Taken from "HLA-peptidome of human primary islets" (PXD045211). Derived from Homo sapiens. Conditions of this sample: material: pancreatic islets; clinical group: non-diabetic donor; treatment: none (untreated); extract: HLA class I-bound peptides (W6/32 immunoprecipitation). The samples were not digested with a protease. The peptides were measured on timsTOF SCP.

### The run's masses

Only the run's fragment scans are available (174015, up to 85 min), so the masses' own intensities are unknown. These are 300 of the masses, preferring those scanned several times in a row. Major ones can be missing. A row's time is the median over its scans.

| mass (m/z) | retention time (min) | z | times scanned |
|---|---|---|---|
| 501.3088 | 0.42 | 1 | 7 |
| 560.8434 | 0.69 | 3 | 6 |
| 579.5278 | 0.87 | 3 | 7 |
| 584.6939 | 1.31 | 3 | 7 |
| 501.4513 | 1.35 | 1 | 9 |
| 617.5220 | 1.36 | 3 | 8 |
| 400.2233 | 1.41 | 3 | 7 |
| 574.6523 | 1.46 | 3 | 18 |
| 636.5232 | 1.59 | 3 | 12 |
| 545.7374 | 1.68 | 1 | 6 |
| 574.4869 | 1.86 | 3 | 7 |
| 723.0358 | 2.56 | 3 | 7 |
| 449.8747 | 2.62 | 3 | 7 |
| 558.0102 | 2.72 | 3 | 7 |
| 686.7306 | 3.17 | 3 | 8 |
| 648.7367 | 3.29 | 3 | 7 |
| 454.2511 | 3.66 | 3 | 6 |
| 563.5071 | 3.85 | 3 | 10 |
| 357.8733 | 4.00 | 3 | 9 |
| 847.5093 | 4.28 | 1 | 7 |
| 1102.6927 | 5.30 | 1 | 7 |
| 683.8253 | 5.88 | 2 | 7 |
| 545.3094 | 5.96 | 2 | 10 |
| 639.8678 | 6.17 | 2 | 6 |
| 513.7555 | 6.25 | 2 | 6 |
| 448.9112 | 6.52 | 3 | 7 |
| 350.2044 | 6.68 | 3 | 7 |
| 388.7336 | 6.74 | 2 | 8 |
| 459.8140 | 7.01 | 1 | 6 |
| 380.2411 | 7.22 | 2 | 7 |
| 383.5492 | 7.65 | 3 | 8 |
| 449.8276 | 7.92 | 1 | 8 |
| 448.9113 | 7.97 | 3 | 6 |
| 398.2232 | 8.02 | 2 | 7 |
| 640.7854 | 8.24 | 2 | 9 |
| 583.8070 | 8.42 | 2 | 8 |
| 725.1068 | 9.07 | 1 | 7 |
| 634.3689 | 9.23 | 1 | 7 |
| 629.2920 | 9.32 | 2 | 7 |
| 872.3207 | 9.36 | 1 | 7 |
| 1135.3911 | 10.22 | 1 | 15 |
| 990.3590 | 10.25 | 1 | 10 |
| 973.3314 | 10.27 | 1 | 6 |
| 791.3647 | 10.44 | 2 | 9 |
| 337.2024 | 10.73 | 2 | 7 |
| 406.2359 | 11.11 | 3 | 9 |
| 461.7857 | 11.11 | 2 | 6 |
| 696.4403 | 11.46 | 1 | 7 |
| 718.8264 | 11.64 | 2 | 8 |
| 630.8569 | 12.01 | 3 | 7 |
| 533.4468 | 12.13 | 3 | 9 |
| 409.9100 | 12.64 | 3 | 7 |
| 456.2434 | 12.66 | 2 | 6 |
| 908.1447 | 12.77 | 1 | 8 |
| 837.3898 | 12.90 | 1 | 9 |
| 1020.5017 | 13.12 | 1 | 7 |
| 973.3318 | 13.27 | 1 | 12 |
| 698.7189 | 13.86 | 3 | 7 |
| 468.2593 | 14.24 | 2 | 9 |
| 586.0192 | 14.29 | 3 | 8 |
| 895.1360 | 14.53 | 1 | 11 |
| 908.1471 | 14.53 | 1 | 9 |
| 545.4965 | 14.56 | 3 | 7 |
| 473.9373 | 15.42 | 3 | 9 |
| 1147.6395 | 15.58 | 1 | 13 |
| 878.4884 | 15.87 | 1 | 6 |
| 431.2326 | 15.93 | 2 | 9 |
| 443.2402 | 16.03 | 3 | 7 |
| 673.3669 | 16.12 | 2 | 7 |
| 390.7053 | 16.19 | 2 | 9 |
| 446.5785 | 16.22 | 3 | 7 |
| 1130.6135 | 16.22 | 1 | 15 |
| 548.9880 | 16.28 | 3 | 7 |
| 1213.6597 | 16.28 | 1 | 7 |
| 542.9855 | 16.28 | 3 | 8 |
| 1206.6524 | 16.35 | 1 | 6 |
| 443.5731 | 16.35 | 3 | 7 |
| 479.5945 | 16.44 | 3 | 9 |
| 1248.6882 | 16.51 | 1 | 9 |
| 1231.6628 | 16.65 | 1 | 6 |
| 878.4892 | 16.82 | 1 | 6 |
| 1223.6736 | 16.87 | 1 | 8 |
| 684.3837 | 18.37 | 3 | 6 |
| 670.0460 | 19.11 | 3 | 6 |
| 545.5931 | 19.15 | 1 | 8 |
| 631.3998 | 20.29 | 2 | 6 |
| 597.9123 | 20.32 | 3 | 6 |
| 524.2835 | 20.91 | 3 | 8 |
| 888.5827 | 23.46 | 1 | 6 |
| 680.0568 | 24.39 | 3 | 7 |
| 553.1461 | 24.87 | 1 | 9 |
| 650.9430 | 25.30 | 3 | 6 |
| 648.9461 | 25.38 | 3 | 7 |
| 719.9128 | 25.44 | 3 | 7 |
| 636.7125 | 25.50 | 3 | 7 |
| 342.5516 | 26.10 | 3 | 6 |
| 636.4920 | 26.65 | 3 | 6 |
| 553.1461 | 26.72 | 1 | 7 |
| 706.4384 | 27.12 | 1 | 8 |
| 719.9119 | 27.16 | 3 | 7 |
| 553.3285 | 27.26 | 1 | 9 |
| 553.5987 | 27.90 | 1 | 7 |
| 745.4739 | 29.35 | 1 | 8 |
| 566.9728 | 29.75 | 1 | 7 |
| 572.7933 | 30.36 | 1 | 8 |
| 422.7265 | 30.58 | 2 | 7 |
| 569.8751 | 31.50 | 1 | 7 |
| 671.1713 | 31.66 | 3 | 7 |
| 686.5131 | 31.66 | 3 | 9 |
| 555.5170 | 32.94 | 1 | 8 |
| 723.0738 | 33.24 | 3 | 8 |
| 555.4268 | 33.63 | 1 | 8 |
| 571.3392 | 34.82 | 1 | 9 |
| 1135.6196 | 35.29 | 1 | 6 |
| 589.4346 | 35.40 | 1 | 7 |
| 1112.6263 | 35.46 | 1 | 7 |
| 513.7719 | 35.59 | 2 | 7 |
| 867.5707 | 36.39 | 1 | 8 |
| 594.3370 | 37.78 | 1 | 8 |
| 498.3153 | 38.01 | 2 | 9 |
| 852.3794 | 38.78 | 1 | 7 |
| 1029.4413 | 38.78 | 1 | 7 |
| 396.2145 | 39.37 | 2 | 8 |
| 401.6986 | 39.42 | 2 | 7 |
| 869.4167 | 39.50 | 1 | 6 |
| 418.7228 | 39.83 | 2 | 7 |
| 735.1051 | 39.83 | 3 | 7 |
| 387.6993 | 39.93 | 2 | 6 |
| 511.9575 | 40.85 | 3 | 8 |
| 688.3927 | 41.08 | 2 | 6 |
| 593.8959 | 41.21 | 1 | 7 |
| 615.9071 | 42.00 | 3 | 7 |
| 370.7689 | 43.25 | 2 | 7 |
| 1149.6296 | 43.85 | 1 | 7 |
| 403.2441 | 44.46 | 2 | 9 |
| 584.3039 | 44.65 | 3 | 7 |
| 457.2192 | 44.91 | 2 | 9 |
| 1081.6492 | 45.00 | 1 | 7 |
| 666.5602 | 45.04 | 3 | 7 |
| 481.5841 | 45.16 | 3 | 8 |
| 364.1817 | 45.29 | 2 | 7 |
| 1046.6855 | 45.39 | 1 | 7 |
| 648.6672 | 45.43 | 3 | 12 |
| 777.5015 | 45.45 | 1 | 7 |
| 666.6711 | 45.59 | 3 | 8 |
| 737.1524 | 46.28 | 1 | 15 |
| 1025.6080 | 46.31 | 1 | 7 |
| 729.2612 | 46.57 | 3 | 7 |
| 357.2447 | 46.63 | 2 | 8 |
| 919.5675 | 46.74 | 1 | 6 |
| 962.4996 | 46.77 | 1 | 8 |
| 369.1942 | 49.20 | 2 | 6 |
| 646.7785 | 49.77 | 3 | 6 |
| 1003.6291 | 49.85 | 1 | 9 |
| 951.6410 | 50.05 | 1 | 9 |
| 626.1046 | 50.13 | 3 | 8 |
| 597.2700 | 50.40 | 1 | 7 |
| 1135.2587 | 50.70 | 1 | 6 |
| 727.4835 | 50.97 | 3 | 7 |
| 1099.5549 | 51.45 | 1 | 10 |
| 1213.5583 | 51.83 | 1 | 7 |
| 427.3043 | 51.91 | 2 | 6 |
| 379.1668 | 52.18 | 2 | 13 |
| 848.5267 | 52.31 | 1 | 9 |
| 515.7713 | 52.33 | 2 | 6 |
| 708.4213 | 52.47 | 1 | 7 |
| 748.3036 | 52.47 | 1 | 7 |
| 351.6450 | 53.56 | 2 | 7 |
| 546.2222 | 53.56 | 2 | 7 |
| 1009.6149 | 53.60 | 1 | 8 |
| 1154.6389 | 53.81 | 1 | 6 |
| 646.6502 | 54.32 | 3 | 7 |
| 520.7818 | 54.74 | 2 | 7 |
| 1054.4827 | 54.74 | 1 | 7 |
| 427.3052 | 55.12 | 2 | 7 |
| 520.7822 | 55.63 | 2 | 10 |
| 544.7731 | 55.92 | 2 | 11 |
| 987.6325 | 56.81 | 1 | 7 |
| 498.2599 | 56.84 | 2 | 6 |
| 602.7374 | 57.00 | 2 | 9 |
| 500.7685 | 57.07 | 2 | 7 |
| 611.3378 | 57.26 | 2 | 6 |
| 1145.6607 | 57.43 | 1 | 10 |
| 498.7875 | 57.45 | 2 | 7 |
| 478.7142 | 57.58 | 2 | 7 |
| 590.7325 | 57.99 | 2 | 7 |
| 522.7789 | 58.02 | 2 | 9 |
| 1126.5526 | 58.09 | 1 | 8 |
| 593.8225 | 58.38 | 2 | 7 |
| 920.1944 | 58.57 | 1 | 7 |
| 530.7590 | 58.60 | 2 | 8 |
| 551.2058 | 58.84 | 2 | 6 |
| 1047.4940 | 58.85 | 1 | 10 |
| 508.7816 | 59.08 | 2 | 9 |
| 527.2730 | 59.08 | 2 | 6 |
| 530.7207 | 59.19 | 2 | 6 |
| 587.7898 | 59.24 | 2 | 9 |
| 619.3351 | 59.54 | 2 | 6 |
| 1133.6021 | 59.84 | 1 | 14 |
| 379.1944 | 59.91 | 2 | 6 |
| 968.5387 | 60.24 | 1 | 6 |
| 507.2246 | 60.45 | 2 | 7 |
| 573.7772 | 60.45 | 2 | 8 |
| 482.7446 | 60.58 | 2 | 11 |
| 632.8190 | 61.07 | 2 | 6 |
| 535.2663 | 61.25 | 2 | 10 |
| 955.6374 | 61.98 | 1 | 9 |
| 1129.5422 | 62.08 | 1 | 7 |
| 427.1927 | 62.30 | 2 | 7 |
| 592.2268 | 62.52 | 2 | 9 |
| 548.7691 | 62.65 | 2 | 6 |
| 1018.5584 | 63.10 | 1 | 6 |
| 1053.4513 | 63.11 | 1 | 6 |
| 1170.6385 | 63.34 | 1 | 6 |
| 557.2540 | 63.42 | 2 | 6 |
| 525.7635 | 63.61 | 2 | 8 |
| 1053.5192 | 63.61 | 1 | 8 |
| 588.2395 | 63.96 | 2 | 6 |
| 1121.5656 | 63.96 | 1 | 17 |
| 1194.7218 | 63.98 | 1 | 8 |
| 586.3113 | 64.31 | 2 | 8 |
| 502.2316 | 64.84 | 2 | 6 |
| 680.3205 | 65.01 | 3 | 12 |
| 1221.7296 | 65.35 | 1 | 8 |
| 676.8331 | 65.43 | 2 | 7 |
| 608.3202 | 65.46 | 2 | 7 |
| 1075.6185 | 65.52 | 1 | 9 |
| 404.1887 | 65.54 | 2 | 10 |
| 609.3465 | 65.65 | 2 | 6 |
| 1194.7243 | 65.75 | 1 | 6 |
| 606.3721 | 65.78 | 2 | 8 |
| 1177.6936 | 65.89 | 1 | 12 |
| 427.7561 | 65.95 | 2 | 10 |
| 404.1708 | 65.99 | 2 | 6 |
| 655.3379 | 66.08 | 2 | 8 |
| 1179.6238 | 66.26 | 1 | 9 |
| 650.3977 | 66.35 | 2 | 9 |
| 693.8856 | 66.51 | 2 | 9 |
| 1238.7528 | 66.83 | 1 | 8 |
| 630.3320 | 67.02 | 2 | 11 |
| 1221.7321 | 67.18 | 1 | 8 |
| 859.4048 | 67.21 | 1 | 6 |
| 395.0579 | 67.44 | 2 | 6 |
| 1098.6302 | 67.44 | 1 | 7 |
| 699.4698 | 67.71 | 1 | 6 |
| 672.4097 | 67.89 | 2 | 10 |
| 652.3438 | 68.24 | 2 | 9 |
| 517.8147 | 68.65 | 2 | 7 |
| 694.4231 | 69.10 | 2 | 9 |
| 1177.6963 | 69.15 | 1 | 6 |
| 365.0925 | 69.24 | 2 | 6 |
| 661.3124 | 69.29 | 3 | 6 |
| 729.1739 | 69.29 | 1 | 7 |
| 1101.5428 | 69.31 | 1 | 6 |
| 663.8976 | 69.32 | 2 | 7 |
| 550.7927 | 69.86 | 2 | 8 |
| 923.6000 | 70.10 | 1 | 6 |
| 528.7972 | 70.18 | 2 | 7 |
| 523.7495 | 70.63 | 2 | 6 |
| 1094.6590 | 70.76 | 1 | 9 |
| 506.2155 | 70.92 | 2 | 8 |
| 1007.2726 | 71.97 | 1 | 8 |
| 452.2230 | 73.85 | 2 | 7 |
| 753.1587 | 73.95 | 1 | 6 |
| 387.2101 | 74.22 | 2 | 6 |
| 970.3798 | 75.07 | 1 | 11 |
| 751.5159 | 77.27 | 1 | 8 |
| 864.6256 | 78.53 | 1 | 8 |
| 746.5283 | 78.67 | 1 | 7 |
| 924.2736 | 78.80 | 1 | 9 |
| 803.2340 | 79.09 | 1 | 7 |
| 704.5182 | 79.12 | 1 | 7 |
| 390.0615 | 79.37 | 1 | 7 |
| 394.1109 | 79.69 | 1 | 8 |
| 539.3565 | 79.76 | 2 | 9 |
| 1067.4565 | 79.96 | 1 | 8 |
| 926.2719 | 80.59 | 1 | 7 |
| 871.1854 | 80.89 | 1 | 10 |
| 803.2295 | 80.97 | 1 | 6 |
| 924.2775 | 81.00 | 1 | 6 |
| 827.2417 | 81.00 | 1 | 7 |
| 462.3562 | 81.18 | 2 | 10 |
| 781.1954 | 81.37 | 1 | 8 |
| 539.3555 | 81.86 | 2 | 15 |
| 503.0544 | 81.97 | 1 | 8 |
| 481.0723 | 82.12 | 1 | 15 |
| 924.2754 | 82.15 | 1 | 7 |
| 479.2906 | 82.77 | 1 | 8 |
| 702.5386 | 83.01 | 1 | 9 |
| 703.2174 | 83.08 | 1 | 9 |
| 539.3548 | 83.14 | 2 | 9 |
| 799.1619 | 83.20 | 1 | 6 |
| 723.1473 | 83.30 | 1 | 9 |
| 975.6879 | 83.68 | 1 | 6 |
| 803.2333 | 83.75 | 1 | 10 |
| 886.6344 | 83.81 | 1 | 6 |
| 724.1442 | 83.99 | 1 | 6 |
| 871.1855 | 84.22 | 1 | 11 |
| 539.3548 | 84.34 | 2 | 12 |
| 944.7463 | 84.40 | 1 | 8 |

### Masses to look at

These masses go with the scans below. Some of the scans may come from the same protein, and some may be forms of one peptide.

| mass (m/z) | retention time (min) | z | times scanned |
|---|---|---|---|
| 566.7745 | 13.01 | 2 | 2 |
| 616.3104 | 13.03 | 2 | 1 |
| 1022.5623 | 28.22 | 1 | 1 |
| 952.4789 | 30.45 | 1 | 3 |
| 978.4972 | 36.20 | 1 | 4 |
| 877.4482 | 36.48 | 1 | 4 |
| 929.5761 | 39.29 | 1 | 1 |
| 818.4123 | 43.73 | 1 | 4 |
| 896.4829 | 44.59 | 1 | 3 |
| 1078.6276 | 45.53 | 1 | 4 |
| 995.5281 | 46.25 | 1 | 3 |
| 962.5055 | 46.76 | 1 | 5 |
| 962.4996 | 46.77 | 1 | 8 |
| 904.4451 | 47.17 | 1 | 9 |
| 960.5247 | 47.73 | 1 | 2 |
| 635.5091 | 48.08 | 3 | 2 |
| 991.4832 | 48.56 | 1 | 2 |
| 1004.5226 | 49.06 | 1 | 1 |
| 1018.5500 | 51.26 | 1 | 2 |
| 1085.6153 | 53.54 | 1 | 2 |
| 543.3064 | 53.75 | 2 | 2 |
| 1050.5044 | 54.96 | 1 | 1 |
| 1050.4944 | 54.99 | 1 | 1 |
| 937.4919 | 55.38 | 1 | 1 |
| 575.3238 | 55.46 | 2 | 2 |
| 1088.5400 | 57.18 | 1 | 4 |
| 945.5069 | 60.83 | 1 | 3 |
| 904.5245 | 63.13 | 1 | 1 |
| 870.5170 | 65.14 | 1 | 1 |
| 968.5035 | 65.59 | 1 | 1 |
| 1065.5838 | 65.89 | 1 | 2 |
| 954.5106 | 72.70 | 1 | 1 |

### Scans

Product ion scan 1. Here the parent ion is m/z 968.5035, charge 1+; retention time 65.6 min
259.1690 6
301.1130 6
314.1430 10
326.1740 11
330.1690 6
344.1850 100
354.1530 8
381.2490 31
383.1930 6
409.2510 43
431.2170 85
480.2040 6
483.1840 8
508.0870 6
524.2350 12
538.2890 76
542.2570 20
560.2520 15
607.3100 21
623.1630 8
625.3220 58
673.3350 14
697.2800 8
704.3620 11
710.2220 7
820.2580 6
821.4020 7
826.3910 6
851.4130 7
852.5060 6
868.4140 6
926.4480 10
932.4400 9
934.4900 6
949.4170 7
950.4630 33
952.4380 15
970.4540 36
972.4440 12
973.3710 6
Fragment ions: 344.1850 y3 +PEV; 431.2170 y4 +S; 560.2520 y5 +E; 673.3350 y6 +L; 409.2510 b4; 538.2890 b5 +E; 625.3220 b6 +S; 851.4130 b8 +PE; 326.1740 y3-H2O; 542.2570 y5-H2O; 607.3100 b6-H2O; 704.3620 b7-H2O; 381.2490 a4; 950.4630 precursor-H2O; 330.1690 int(LES)
ID: (pyro)-QLALESPEV
Probability correct: 0.99

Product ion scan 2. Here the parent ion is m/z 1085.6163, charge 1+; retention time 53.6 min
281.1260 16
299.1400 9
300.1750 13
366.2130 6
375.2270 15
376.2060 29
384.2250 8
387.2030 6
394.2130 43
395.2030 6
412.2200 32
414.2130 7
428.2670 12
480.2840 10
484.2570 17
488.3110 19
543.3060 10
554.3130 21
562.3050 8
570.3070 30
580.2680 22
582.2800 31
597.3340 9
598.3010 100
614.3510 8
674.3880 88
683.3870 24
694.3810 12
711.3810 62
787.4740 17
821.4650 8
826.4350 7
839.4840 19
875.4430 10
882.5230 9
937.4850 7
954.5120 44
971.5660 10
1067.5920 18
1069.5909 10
Fragment ions: 375.2270 y3 +KDL; 488.3110 y4 +L; 674.3880 y5 +W; 787.4740 y6 +I; 971.5660 y8 +PS; 299.1400 b3 +NPS; 412.2200 b4 +I; 598.3010 b5 +W; 711.3810 b6 +L; 839.4840 b7 +K; 954.5120 b8 +D; 394.2130 b4-H2O; 395.2030 b4-NH3; 821.4650 b7-H2O; 937.4850 b8-NH3; 384.2250 a4; 570.3070 a5; 683.3870 a6; 1067.5920 precursor-H2O; 300.1750 int(IW); 387.2030 int(SIW); 428.2670 int(WLK); 484.2570 int(PSIW)
ID: NPSIWLKDL
Probability correct: 0.99

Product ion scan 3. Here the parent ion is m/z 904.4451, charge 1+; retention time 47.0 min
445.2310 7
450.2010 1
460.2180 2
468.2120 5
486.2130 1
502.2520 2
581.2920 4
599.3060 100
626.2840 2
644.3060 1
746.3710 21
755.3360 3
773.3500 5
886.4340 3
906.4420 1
Fragment ions: 445.2310 y4; 502.2520 y5 +G; 599.3060 y6 +P; 746.3710 y7 +F; 460.2180 b5; 644.3060 b7 +PS; 773.3500 b8 +E; 581.2920 y6-H2O; 755.3360 b8-H2O; 886.4340 precursor-H2O; 468.2120 int(PGPSE)
ID: ASFPGPSEL
Probability correct: 0.99

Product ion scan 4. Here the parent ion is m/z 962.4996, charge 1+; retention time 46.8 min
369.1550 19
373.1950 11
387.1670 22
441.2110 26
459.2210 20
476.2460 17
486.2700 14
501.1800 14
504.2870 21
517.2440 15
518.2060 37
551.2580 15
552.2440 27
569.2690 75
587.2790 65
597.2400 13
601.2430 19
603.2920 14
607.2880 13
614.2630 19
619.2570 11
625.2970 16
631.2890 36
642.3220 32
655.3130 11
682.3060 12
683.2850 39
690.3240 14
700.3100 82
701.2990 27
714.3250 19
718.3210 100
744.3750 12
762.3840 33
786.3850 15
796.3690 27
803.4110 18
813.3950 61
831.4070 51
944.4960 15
Fragment ions: 504.2870 y4; 762.3840 y7 +NGS; 459.2210 b5; 587.2790 b6 +Q; 718.3210 b7 +M; 831.4070 b8 +L; 486.2700 y4-H2O; 744.3750 y7-H2O; 441.2110 b5-H2O; 569.2690 b6-H2O; 700.3100 b7-H2O; 701.2990 b7-NH3; 813.3950 b8-H2O; 690.3240 a7; 803.4110 a8; 944.4960 precursor-H2O; 373.1950 int(QML); 387.1670 int(NGSQ)
ID: TVNGSQMLL
Probability correct: 0.99

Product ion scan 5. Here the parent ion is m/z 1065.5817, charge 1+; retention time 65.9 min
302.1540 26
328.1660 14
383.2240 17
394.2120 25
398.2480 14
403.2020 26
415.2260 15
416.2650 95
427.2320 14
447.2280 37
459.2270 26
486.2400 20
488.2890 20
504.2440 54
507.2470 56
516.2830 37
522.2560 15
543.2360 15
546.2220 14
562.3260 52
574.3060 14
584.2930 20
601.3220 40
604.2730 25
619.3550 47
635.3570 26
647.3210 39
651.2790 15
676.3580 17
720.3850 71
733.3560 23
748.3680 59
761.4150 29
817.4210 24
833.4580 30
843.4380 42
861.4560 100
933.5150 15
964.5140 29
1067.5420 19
Fragment ions: 562.3260 y5; 619.3550 y6 +G; 720.3850 y7 +T; 964.5140 y9 +PF; 447.2280 b4; 504.2440 b5 +G; 748.3680 b7 +PF; 861.4560 b8 +I; 486.2400 b5-H2O; 843.4380 b8-H2O; 833.4580 a8; 302.1540 int(GPF); 403.2020 int(PFTG); 647.3210 int(PFTGPF)
ID: TPFTGPFISV
Probability correct: 0.99

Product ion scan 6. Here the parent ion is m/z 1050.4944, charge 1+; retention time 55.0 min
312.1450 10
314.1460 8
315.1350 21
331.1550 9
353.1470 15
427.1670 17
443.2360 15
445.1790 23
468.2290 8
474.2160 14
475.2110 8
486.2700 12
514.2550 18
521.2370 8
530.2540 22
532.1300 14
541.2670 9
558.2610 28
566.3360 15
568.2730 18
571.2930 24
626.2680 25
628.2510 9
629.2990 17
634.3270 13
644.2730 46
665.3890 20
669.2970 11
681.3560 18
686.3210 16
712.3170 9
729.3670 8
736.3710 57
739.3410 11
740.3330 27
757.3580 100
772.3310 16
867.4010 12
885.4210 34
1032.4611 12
Fragment ions: 736.3710 y6; 315.1350 b3 +AQD; 644.2730 b6 +PTM; 757.3580 b7 +L; 885.4210 b8 +Q; 521.2370 y4-NH3; 626.2680 b6-H2O; 739.3410 b7-H2O; 740.3330 b7-NH3; 867.4010 b8-H2O; 729.3670 a7; 443.2360 int(PTML); 445.1790 int(DPTM); 571.2930 int(PTMLQ)
ID: AQDPTMLQF
Probability correct: 0.98

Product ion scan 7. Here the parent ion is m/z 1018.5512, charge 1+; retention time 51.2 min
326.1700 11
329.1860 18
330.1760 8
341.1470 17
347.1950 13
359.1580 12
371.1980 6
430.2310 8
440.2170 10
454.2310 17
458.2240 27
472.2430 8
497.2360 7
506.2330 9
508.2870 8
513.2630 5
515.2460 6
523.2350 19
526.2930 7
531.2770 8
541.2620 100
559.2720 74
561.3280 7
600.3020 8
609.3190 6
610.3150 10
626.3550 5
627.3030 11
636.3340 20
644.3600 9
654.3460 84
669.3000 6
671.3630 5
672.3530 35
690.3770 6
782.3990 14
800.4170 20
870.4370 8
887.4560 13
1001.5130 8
Fragment ions: 347.1950 y3 +QSL; 561.3280 y5 +TI; 690.3770 y6 +E; 329.1860 b3 +SLQ; 458.2240 b4 +E; 559.2720 b5 +T; 672.3530 b6 +I; 800.4170 b7 +Q; 887.4560 b8 +S; 440.2170 b4-H2O; 541.2620 b5-H2O; 654.3460 b6-H2O; 782.3990 b7-H2O; 870.4370 b8-NH3; 430.2310 a4; 531.2770 a5; 644.3600 a6; 1001.5130 precursor-NH3; 341.1470 int(QET-H2O); 359.1580 int(QET); 371.1980 int(LQE); 472.2430 int(LQET)
ID: SLQETIQSL
Probability correct: 0.99

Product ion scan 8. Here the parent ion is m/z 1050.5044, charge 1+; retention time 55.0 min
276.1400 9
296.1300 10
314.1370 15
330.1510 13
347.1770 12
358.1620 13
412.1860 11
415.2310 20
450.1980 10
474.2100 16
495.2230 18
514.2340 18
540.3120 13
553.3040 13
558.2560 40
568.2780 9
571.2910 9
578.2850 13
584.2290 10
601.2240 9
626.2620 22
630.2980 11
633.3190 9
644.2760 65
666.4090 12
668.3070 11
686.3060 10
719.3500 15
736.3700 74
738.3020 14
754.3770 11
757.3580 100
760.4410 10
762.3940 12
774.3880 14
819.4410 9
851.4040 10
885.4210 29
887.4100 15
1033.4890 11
The same precursor as scan 6 and at about the same time. Shared peaks include scan 6's b6, b7, b8 and y6.
Fragment ions: 736.3700 y6; 851.4040 y7 +D; 412.1860 b4; 644.2760 b6 +TM; 757.3580 b7 +L; 885.4210 b8 +Q; 276.1400 y2-H2O; 719.3500 y6-NH3; 495.2230 b5-H2O; 626.2620 b6-H2O; 296.1300 int(DPT-H2O); 314.1370 int(DPT); 330.1510 int(PTM); 571.2910 int(PTMLQ)
ID: AQDPTMLQF
Probability correct: 0.99

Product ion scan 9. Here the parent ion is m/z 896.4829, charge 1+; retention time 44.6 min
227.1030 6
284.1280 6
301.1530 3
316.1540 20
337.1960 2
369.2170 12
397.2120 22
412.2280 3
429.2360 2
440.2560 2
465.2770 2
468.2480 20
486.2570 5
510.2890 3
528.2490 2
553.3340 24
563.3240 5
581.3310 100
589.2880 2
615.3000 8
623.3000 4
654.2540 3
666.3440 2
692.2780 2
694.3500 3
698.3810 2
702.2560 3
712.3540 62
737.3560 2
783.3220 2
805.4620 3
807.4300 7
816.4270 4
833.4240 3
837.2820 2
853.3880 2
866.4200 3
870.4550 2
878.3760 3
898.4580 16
Fragment ions: 316.1540 y3 +PEA; 429.2360 y4 +L; 486.2570 y5 +G; 615.3000 y6 +E; 712.3540 y7 +P; 468.2480 b5; 581.3310 b6 +L; 807.4300 b8 +PE; 694.3500 y7-H2O; 563.3240 b6-H2O; 440.2560 a5; 553.3340 a6; 227.1030 int(PE); 284.1280 int(PEG); 397.2120 int(LPEG); 623.3000 int(PEGLPE)
ID: ALPEGLPEA
Probability correct: 0.99

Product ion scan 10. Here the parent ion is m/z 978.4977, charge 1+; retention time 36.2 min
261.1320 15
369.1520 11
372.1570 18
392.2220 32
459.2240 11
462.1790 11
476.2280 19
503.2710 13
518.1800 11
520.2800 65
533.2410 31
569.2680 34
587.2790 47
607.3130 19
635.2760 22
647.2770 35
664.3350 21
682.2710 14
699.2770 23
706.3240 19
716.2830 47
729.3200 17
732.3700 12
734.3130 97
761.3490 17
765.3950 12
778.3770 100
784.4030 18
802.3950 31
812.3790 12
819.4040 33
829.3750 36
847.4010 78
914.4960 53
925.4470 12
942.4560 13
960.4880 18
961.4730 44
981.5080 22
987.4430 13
Relative to scan 4, this peptide measures about 16.00 Da heavier. The peaks in common include scan 4's b5 and b6. Moved by the same mass: scan 4's b7 to 734.3130, b8 to 847.4010, y4 to 520.2800, y7 to 778.3770.
Fragment ions: 392.2220 y3 +M(ox)LL; 520.2800 y4 +Q; 607.3130 y5 +S; 664.3350 y6 +G; 778.3770 y7 +N; 459.2240 b5; 587.2790 b6 +Q; 734.3130 b7 +M(ox); 847.4010 b8 +L; 761.3490 y7-NH3; 569.2680 b6-H2O; 706.3240 a7; 819.4040 a8; 914.4960 precursor-CH4SO; 960.4880 precursor-H2O; 961.4730 precursor-NH3; 261.1320 int(M(ox)L)
ID: TVNGSQM(ox)LL
Probability correct: 0.99

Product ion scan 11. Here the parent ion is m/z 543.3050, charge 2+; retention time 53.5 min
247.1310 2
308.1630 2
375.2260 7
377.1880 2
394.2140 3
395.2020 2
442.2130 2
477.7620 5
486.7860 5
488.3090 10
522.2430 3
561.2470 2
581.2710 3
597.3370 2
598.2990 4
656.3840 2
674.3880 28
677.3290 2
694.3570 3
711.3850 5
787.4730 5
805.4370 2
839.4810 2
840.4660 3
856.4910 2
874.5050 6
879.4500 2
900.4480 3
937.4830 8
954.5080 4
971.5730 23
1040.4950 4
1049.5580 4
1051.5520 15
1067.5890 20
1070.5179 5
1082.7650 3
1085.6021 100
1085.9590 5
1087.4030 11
The same neutral mass as scan 2, in a different charge state and at about the same time. Recurring here: that scan's b5, b6, b7, b8, y3, y4, y5 and y6.
Fragment ions: 247.1310 y2 +DL; 375.2260 y3 +K; 488.3090 y4 +L; 674.3880 y5 +W; 787.4730 y6 +I; 874.5050 y7 +S; 598.2990 b5; 711.3850 b6 +L; 839.4810 b7 +K; 954.5080 b8 +D; 477.7620 b8^2; 656.3840 y5-H2O; 856.4910 y7-H2O; 394.2140 b4-H2O; 581.2710 b5-NH3; 694.3570 b6-NH3; 937.4830 b8-NH3; 1085.6021 precursor; 597.3370 int(PSIWL)
ID: NPSIWLKDL
Probability correct: 0.99

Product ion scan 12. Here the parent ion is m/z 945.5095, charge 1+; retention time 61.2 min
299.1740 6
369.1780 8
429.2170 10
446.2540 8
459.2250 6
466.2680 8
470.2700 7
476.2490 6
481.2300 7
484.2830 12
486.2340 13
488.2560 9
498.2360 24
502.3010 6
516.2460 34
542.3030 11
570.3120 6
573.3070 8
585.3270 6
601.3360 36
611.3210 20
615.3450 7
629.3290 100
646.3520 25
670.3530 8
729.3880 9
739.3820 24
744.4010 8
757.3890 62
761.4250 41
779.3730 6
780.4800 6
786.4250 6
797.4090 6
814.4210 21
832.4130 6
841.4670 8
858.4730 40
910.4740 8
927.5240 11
Fragment ions: 761.4250 y7; 858.4730 y8 +P; 369.1780 b4; 516.2460 b5 +F; 629.3290 b6 +L; 757.3890 b7 +Q; 299.1740 y3-H2O; 646.3520 y6-H2O; 744.4010 y7-NH3; 498.2360 b5-H2O; 611.3210 b6-H2O; 739.3820 b7-H2O; 488.2560 a5; 601.3360 a6; 729.3880 a7; 429.2170 int(PPSF); 476.2490 int(SFLQ); 542.3030 int(PPSFL); 573.3070 int(PSFLQ); 670.3530 int(PPSFLQ)
ID: SPPSFLQGL
Probability correct: 0.99

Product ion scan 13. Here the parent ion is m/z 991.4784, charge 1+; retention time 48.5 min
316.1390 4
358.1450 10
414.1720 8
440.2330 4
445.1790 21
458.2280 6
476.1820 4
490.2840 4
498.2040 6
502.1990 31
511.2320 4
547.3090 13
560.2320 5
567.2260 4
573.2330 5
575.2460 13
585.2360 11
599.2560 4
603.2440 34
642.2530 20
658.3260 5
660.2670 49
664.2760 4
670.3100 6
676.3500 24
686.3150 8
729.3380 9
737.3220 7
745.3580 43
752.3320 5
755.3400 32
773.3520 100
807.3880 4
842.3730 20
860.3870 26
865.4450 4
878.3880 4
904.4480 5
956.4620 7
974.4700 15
Fragment ions: 490.2840 y5; 547.3090 y6 +G; 676.3500 y7 +E; 807.3880 y8 +M; 904.4480 y9 +P; 316.1390 b3 +SPM; 445.1790 b4 +E; 502.1990 b5 +G; 603.2440 b6 +T; 660.2670 b7 +G; 773.3520 b8 +I; 860.3870 b9 +S; 585.2360 b6-H2O; 642.2530 b7-H2O; 755.3400 b8-H2O; 842.3730 b9-H2O; 575.2460 a6; 745.3580 a8; 974.4700 precursor-NH3; 358.1450 int(PME); 573.2330 int(PMEGTG)
ID: SPMEGTGISL
Probability correct: 0.99

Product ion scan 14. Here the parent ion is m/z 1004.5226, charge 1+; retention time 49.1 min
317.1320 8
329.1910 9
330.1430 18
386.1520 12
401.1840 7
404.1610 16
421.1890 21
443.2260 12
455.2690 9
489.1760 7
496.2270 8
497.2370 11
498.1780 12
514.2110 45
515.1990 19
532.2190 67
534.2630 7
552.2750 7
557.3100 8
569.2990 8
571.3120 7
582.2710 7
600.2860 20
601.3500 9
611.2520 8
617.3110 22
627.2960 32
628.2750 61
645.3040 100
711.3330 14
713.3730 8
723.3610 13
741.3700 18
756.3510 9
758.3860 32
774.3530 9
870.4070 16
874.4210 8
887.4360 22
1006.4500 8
Fragment ions: 601.3500 y5; 317.1320 b3 +AMN; 404.1610 b4 +S; 532.2190 b5 +Q; 645.3040 b6 +I; 758.3860 b7 +L; 887.4360 b8 +E; 386.1520 b4-H2O; 514.2110 b5-H2O; 515.1990 b5-NH3; 627.2960 b6-H2O; 628.2750 b6-NH3; 741.3700 b7-NH3; 870.4070 b8-NH3; 617.3110 a6; 330.1430 int(NSQ); 443.2260 int(NSQI)
ID: AMNSQILEV
Probability correct: 0.99

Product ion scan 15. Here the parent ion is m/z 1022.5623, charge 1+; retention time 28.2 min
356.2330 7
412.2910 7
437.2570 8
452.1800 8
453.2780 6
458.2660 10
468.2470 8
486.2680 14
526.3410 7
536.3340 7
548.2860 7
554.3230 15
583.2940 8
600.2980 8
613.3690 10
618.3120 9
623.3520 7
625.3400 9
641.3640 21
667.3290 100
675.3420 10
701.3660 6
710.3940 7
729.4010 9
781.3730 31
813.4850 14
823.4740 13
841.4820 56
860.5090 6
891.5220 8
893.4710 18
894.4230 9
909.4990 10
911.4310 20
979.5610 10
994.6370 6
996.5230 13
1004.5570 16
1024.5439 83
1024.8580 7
Fragment ions: 667.3290 y6; 781.3730 y7 +N; 894.4230 y8 +I; 356.2330 b3 +KIN; 453.2780 b4 +P; 554.3230 b5 +T; 641.3640 b6 +S; 841.4820 b8 +SL; 536.3340 b5-H2O; 623.3520 b6-H2O; 710.3940 b7-H2O; 823.4740 b8-H2O; 526.3410 a5; 613.3690 a6; 813.4850 a8; 1004.5570 precursor-H2O
ID: KINPTSSLY
Probability correct: 0.99

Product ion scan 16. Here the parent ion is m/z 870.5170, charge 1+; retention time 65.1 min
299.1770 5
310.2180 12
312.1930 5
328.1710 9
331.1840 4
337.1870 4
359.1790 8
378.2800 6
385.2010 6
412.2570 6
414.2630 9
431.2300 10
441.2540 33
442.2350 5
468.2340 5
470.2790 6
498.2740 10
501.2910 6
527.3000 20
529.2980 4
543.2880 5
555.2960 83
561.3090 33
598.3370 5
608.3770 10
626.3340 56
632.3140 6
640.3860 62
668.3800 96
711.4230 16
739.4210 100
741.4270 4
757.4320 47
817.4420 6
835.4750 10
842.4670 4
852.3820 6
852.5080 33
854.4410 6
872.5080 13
Fragment ions: 561.3090 y6; 757.4320 y8 +PV; 310.2180 b3 +IPV; 441.2540 b4 +M; 498.2740 b5 +G; 555.2960 b6 +G; 668.3800 b7 +L; 739.4210 b8 +A; 470.2790 a5; 527.3000 a6; 640.3860 a7; 711.4230 a8; 852.5080 precursor-H2O; 299.1770 int(GGLA); 328.1710 int(PVM); 359.1790 int(MGGL)
ID: IPVMGGLAL
Probability correct: 0.99

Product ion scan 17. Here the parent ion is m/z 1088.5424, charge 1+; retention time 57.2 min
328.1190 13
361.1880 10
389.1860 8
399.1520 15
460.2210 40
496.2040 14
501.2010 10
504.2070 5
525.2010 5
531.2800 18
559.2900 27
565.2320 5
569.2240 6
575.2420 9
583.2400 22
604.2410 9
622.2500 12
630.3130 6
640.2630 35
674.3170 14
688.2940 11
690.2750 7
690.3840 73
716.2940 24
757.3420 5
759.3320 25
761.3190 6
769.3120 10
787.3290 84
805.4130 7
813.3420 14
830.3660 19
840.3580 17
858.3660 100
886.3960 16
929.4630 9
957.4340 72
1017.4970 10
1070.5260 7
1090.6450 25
Fragment ions: 690.3840 y7; 805.4130 y8 +D; 1017.4970 y10 +PD; 399.1520 b4; 496.2040 b5 +P; 583.2400 b6 +S; 640.2630 b7 +G; 787.3290 b8 +F; 858.3660 b9 +A; 957.4340 b10 +V; 565.2320 b6-H2O; 622.2500 b7-H2O; 769.3120 b8-H2O; 840.3580 b9-H2O; 759.3320 a8; 830.3660 a9; 1070.5260 precursor-H2O; 328.1190 int(PDD); 389.1860 int(PSGF); 460.2210 int(PSGFA); 559.2900 int(PSGFAV); 569.2240 int(PDDPSG)
ID: APDDPSGFAVL
Probability correct: 0.99

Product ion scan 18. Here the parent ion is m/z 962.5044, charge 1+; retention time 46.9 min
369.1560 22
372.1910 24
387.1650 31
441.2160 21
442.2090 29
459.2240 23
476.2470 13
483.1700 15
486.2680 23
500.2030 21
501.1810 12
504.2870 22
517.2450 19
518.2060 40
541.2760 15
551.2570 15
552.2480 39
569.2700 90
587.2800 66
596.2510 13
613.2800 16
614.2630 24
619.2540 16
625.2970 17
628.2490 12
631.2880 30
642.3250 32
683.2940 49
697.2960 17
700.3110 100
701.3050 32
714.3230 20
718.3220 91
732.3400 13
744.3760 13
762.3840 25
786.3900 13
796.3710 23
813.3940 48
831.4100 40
Same precursor as scan 4 and at about the same time. Recurring here: scan 4's b5, b6, b7, b8, y4 and y7.
Fragment ions: 504.2870 y4; 762.3840 y7 +NGS; 372.1910 b4; 459.2240 b5 +S; 587.2800 b6 +Q; 718.3220 b7 +M; 831.4100 b8 +L; 744.3760 y7-H2O; 441.2160 b5-H2O; 569.2700 b6-H2O; 700.3110 b7-H2O; 813.3940 b8-H2O; 387.1650 int(NGSQ); 701.3050 b7-H2O isotope
ID: TVNGSQMLL
Probability correct: 0.99

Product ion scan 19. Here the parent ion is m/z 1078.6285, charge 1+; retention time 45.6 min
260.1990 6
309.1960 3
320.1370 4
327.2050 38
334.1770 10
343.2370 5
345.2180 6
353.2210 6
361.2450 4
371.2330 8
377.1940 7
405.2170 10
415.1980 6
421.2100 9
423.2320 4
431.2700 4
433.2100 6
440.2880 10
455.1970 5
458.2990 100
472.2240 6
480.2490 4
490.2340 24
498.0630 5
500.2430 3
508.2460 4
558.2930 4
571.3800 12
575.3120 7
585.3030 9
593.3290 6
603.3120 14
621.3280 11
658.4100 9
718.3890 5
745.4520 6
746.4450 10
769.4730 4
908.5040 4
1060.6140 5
Fragment ions: 260.1990 y2 +KL; 361.2450 y3 +T; 458.2990 y4 +P; 571.3800 y5 +L; 658.4100 y6 +S; 745.4520 y7 +S; 908.5040 y8 +Y; 334.1770 b3 +GLY; 421.2100 b4 +S; 508.2460 b5 +S; 621.3280 b6 +L; 718.3890 b7 +P; 343.2370 y3-H2O; 440.2880 y4-H2O; 490.2340 b5-H2O; 603.3120 b6-H2O; 480.2490 a5; 593.3290 a6; 1060.6140 precursor-H2O; 309.1960 int(PTK-H2O); 327.2050 int(PTK)
ID: GLYSSLPTKL
Probability correct: 0.99

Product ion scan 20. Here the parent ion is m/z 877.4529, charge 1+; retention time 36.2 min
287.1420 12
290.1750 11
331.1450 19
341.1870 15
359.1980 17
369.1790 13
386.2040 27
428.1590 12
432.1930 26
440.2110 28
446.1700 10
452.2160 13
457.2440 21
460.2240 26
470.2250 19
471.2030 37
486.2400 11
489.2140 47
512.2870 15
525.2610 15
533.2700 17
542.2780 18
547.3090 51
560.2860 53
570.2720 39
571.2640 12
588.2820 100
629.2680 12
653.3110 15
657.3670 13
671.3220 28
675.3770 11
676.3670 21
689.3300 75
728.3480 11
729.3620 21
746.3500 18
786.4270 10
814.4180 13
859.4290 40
Fragment ions: 290.1750 y3 +TGI; 547.3090 y6 +TGV; 675.3770 y7 +Q; 331.1450 b3 +AMQ; 432.1930 b4 +T; 489.2140 b5 +G; 588.2820 b6 +V; 689.3300 b7 +T; 746.3500 b8 +G; 657.3670 y7-H2O; 471.2030 b5-H2O; 570.2720 b6-H2O; 671.3220 b7-H2O; 728.3480 b8-H2O; 560.2860 a6; 859.4290 precursor-H2O; 359.1980 int(TGVT); 386.2040 int(QTGV)
ID: AMQTGVTGI
Probability correct: 0.99

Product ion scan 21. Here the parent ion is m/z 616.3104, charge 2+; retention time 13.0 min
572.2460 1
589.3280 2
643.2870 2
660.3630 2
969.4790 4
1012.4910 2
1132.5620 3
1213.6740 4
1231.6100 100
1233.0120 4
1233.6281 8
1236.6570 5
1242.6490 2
Fragment ions: 589.3280 y6; 660.3630 y7 +A; 969.4790 y10 +DGH; 1132.5620 y11 +Y; 572.2460 b5; 643.2870 b6 +A; 1231.6100 precursor
ID: VYDGHAGSQVAK
Probability correct: 0.90

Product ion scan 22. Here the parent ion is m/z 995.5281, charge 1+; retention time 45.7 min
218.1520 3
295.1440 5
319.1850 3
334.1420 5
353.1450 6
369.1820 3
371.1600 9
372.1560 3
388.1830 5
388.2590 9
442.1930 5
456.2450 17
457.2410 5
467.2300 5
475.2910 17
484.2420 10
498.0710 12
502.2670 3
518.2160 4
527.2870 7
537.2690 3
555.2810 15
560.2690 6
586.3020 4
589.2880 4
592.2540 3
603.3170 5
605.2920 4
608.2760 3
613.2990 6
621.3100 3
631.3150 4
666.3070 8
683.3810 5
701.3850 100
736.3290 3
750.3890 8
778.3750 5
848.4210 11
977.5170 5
Fragment ions: 218.1520 y2 +AK; 388.2590 y4 +GL; 475.2910 y5 +S; 701.3850 y7 +PE; 295.1440 b2 +FF; 608.2760 b5 +PES; 778.3750 b7 +GL; 683.3810 y7-H2O; 750.3890 a7; 977.5170 precursor-H2O; 371.1600 int(PESG); 484.2420 int(PESGL); 555.2810 int(PESGLA)
ID: FFPESGLAK
Probability correct: 0.99

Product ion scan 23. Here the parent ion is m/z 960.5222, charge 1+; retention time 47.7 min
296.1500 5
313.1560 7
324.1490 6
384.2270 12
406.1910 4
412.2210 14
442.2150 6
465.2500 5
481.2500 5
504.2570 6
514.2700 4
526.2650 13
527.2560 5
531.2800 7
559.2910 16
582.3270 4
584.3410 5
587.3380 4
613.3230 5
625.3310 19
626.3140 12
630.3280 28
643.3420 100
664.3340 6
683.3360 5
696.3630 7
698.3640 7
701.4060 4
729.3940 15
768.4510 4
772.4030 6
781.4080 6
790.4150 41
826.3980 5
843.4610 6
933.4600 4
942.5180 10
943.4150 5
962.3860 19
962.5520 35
Fragment ions: 643.3420 y6; 790.4150 y7 +F; 630.3280 b6; 729.3940 b7 +V; 843.4610 b8 +N; 625.3310 y6-H2O; 626.3140 y6-NH3; 772.4030 y7-H2O; 826.3980 b8-NH3; 701.4060 a7; 942.5180 precursor-H2O; 313.1560 int(PSQ); 412.2210 int(PSQV); 526.2650 int(PSQVN)
ID: AVFPSQVNV
Probability correct: 0.99

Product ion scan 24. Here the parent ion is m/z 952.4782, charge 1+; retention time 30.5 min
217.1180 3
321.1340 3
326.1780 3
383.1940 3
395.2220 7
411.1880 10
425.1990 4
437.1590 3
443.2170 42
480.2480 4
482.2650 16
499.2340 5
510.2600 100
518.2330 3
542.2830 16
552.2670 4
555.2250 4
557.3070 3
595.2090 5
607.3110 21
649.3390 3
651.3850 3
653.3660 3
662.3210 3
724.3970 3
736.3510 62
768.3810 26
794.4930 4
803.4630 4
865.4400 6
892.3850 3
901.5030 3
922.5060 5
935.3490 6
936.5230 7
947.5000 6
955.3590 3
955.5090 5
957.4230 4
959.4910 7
Fragment ions: 217.1180 y2 +PT; 443.2170 y4 +PE; 542.2830 y5 +V; 768.3810 y7 +PE; 865.4400 y8 +P; 411.1880 b4; 510.2600 b5 +V; 607.3110 b6 +P; 736.3510 b7 +E; 425.1990 y4-H2O; 383.1940 a4; 482.2650 a5; 326.1780 int(PEV); 552.2670 int(PEVPE)
ID: SPPEVPEPT
Probability correct: 0.99

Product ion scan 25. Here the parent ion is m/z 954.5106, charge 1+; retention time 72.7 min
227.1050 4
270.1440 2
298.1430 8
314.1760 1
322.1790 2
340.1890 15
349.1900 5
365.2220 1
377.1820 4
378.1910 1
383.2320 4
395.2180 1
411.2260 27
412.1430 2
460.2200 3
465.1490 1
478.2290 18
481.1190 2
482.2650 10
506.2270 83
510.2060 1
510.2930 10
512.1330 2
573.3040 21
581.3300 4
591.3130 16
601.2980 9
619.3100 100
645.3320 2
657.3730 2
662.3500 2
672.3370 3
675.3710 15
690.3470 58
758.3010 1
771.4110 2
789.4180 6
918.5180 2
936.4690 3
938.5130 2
Fragment ions: 675.3710 y6; 377.1820 b4; 506.2270 b5 +E; 619.3100 b6 +L; 690.3470 b7 +A; 789.4180 b8 +V; 601.2980 b6-H2O; 672.3370 b7-H2O; 771.4110 b8-H2O; 349.1900 a4; 478.2290 a5; 591.3130 a6; 662.3500 a7; 227.1050 int(PE); 298.1430 int(APE); 314.1760 int(ELA); 322.1790 int(PEL-H2O); 340.1890 int(PEL); 411.2260 int(APEL); 510.2930 int(PELAV); 378.1910 b4 isotope
ID: (pyro)-QPAPELAVF
Probability correct: 0.99

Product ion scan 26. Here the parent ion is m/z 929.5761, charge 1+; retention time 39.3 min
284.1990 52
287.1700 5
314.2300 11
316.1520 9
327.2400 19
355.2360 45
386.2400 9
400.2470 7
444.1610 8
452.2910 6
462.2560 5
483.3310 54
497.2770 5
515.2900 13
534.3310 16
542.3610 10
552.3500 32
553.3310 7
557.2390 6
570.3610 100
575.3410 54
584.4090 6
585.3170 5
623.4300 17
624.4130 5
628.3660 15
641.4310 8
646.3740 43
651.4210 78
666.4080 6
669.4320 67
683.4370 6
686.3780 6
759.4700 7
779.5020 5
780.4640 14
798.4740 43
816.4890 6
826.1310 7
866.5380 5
Fragment ions: 575.3410 y5; 646.3740 y6 +A; 759.4700 y7 +I; 284.1990 b3 +GLI; 355.2360 b4 +A; 483.3310 b5 +K; 570.3610 b6 +S; 669.4320 b7 +V; 798.4740 b8 +E; 628.3660 y6-H2O; 552.3500 b6-H2O; 553.3310 b6-NH3; 651.4210 b7-H2O; 780.4640 b8-H2O; 327.2400 a4; 542.3610 a6; 641.4310 a7; 287.1700 int(AKS); 316.1520 int(SVE); 386.2400 int(AKSV)
ID: GLIAKSVEI
Probability correct: 0.99

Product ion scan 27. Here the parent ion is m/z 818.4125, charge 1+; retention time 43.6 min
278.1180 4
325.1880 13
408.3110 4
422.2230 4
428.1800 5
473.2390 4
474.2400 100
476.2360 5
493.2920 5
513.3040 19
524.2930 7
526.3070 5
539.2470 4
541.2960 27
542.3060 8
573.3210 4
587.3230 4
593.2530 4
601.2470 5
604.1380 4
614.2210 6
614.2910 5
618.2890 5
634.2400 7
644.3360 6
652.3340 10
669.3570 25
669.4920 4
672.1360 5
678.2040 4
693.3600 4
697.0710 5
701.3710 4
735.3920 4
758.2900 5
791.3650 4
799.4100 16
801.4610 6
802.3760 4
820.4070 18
Fragment ions: 278.1180 y2 +QM; 474.2400 y4 +PV; 587.3230 y5 +L; 644.3360 y6 +G; 541.2960 b6; 669.3570 b7 +Q; 652.3340 b7-NH3; 513.3040 a6; 325.1880 int(PVQ); 542.3060 b6 isotope
ID: SSGLPVQM
Probability correct: 0.98

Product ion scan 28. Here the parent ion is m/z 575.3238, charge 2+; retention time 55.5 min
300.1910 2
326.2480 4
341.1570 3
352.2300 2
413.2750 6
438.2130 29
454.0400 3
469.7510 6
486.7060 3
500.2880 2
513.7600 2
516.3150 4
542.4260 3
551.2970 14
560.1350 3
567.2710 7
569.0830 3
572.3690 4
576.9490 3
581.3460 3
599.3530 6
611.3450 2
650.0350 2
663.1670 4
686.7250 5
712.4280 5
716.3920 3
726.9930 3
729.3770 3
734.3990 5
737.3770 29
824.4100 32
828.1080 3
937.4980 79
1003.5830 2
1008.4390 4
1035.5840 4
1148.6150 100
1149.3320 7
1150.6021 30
Fragment ions: 341.1570 y4; 438.2130 y5 +P; 551.2970 y6 +L; 737.3770 y7 +W; 824.4100 y8 +S; 937.4980 y9 +L; 326.2480 b3 +LVL; 413.2750 b4 +S; 599.3530 b5 +W; 712.4280 b6 +L; 1003.5830 b9 +PHG; 581.3460 b5-H2O; 300.1910 int(VLS); 500.2880 int(LSWL)
ID: LVLSWLPHGGA
Probability correct: 0.99

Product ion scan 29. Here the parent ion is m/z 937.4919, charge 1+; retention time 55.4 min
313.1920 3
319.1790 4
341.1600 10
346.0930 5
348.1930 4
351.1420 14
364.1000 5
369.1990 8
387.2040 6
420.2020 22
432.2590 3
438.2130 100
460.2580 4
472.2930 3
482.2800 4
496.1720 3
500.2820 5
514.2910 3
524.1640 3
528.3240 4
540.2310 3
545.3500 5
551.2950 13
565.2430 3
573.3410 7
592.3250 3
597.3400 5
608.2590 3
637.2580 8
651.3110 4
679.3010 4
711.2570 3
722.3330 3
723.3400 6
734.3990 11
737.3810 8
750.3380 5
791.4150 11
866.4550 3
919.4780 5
Compared with scan 28, the neutral mass is about 212.15 Da lighter. Shared peaks include that scan's y4, y5, y6 and y7. Moved by the same mass: that scan's b5 to 387.2040 (b3 here), b6 to 500.2820 (b4 here).
Fragment ions: 341.1600 y4; 438.2130 y5 +P; 551.2950 y6 +L; 737.3810 y7 +W; 387.2040 b3 +LSW; 500.2820 b4 +L; 597.3400 b5 +P; 734.3990 b6 +H; 791.4150 b7 +G; 482.2800 b4-H2O; 472.2930 a4; 919.4780 precursor-H2O
ID: LSWLPHGGA
Probability correct: 0.99

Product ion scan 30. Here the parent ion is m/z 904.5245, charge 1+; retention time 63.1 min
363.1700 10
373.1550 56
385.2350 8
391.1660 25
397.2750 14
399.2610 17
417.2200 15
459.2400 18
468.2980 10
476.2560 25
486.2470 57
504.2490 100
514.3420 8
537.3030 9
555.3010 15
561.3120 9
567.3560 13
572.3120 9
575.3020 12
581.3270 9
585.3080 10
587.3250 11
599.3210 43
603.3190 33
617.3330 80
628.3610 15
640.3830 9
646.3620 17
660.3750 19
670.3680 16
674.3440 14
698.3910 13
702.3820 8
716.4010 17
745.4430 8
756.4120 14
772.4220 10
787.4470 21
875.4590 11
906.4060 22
Fragment ions: 391.1660 b4; 504.2490 b5 +L; 617.3330 b6 +I; 716.4010 b7 +V; 787.4470 b8 +A; 373.1550 b4-H2O; 599.3210 b6-H2O; 698.3910 b7-H2O; 363.1700 a4; 476.2560 a5; 397.2750 int(ALIV); 399.2610 int(TALI); 417.2200 int(MTAL)
ID: SMTALIVAV
Probability correct: 0.60
Close rivals: ENFLLVGI [0.30]; ASTMIIVGL [0.05]
More than one peptide fits the precursor and some of the fragments.

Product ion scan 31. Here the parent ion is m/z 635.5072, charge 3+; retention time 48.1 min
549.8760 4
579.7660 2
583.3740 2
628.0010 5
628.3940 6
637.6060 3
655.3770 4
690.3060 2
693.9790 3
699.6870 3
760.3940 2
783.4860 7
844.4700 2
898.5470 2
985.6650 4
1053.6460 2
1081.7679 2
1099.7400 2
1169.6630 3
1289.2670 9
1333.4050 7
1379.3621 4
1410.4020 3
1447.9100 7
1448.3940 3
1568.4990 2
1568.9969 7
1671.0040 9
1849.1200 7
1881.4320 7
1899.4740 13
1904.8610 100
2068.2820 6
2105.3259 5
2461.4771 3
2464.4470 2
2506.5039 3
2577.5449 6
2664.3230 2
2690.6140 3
Fragment ions: none made
ID: not identified

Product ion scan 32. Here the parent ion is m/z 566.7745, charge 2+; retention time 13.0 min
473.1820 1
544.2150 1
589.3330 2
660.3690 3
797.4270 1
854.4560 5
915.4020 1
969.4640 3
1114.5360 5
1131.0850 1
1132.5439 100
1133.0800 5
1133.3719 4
Relative to scan 21, this peptide measures about 99.07 Da lighter. The peaks in common include that scan's y6, y7 and y10. Moved by the same mass: scan 21's b5 to 473.1820 (b4 here), b6 to 544.2150 (b5 here).
Fragment ions: 589.3330 y6; 660.3690 y7 +A; 797.4270 y8 +H; 854.4560 y9 +G; 969.4640 y10 +D; 473.1820 b4; 544.2150 b5 +A; 915.4020 b9; 1132.5439 precursor
ID: YDGHAGSQVAK
Probability correct: 0.90

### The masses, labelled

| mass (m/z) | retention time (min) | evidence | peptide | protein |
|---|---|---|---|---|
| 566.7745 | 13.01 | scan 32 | YDGHAGSQVAK | PPM1A |
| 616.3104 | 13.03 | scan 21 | VYDGHAGSQVAK | PPM1A |
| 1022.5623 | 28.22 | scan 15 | KINPTSSLY | OFD1 |
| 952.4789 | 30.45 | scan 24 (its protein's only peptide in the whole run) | SPPEVPEPT | MANBAL (rests on one peptide) |
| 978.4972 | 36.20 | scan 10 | TVNGSQM(ox)LL | GDF15 |
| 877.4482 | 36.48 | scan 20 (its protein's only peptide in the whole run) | AMQTGVTGI | DUS3L (rests on one peptide) |
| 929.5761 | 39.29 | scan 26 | GLIAKSVEI | ZNF292 |
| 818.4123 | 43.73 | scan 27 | SSGLPVQM | NCOA1 |
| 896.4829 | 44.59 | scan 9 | ALPEGLPEA | GDF15 |
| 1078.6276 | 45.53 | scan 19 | GLYSSLPTKL | FHIP1A |
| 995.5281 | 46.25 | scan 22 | FFPESGLAK | OFD1 |
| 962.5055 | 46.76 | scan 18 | TVNGSQMLL | GDF15 |
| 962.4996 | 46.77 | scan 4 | TVNGSQMLL | GDF15 |
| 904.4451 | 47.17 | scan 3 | ASFPGPSEL | GDF15 |
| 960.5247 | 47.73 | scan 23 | AVFPSQVNV | ZNF292 |
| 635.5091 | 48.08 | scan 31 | unlabelled | - |
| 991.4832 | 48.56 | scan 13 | SPMEGTGISL | NCOA1 |
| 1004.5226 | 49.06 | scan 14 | AMNSQILEV | ZNF292 |
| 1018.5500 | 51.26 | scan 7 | SLQETIQSL | TMEM214 |
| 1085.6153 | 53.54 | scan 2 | NPSIWLKDL | TMEM214 |
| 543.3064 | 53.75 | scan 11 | NPSIWLKDL | TMEM214 |
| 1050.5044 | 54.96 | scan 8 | AQDPTMLQF | CGN |
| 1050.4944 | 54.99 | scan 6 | AQDPTMLQF | CGN |
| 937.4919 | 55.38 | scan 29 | LSWLPHGGA | GDF15 |
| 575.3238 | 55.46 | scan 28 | LVLSWLPHGGA | GDF15 |
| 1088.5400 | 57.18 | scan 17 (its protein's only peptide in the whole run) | APDDPSGFAVL | SHPK (rests on one peptide) |
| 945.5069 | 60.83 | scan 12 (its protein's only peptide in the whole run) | SPPSFLQGL | ZNF703 (rests on one peptide) |
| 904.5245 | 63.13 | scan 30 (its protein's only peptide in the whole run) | SMTALIVAV (uncertain) | KIDINS220, if the peptide is right (rests on one peptide) |
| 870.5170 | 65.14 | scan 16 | IPVMGGLAL | SLC35E2B |
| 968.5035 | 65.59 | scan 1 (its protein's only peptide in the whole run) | (pyro)-QLALESPEV | VPS37C (rests on one peptide) |
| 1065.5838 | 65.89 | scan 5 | TPFTGPFISV | FHIP1A |
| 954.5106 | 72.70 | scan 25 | (pyro)-QPAPELAVF | OFD1 |

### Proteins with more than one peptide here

- Scans 2, 7 and 11: 2 peptides of Transmembrane protein 214 (TMEM214, Q6NUQ4). These scans cover residues 137-145 and 435-443 of its 689 residues.
- Scans 3, 4, 9, 10, 18, 28 and 29: 5 peptides of Growth/differentiation factor 15 (GDF15, Q99988). These scans cover residues 8-16, 19-29, 38-46 and 109-117 of its 308 residues.
- Scans 5 and 19: 2 peptides of FHF complex subunit HOOK-interacting protein 1A (FHIP1A, Q05DH4). These scans cover residues 252-261 and 847-856 of its 1040 residues.
- Scans 13 and 27: 2 peptides of Nuclear receptor coactivator 1 (NCOA1, Q15788). These scans cover residues 474-483 and 1147-1154 of its 1441 residues.
- Scans 14, 23 and 26: 3 peptides of Zinc finger protein 292 (ZNF292, O60281). These scans cover residues 1318-1326, 1656-1664 and 1765-1773 of its 2723 residues.
- Scans 15, 22 and 25: 3 peptides of Centriole and centriolar satellite protein OFD1 (OFD1, O75665). These scans cover residues 94-102, 116-124 and 474-482 of its 1012 residues.
- Scans 21 and 32: 2 peptides of Protein phosphatase 1A (PPM1A, P35813). These scans cover residues 58-69 of its 382 residues.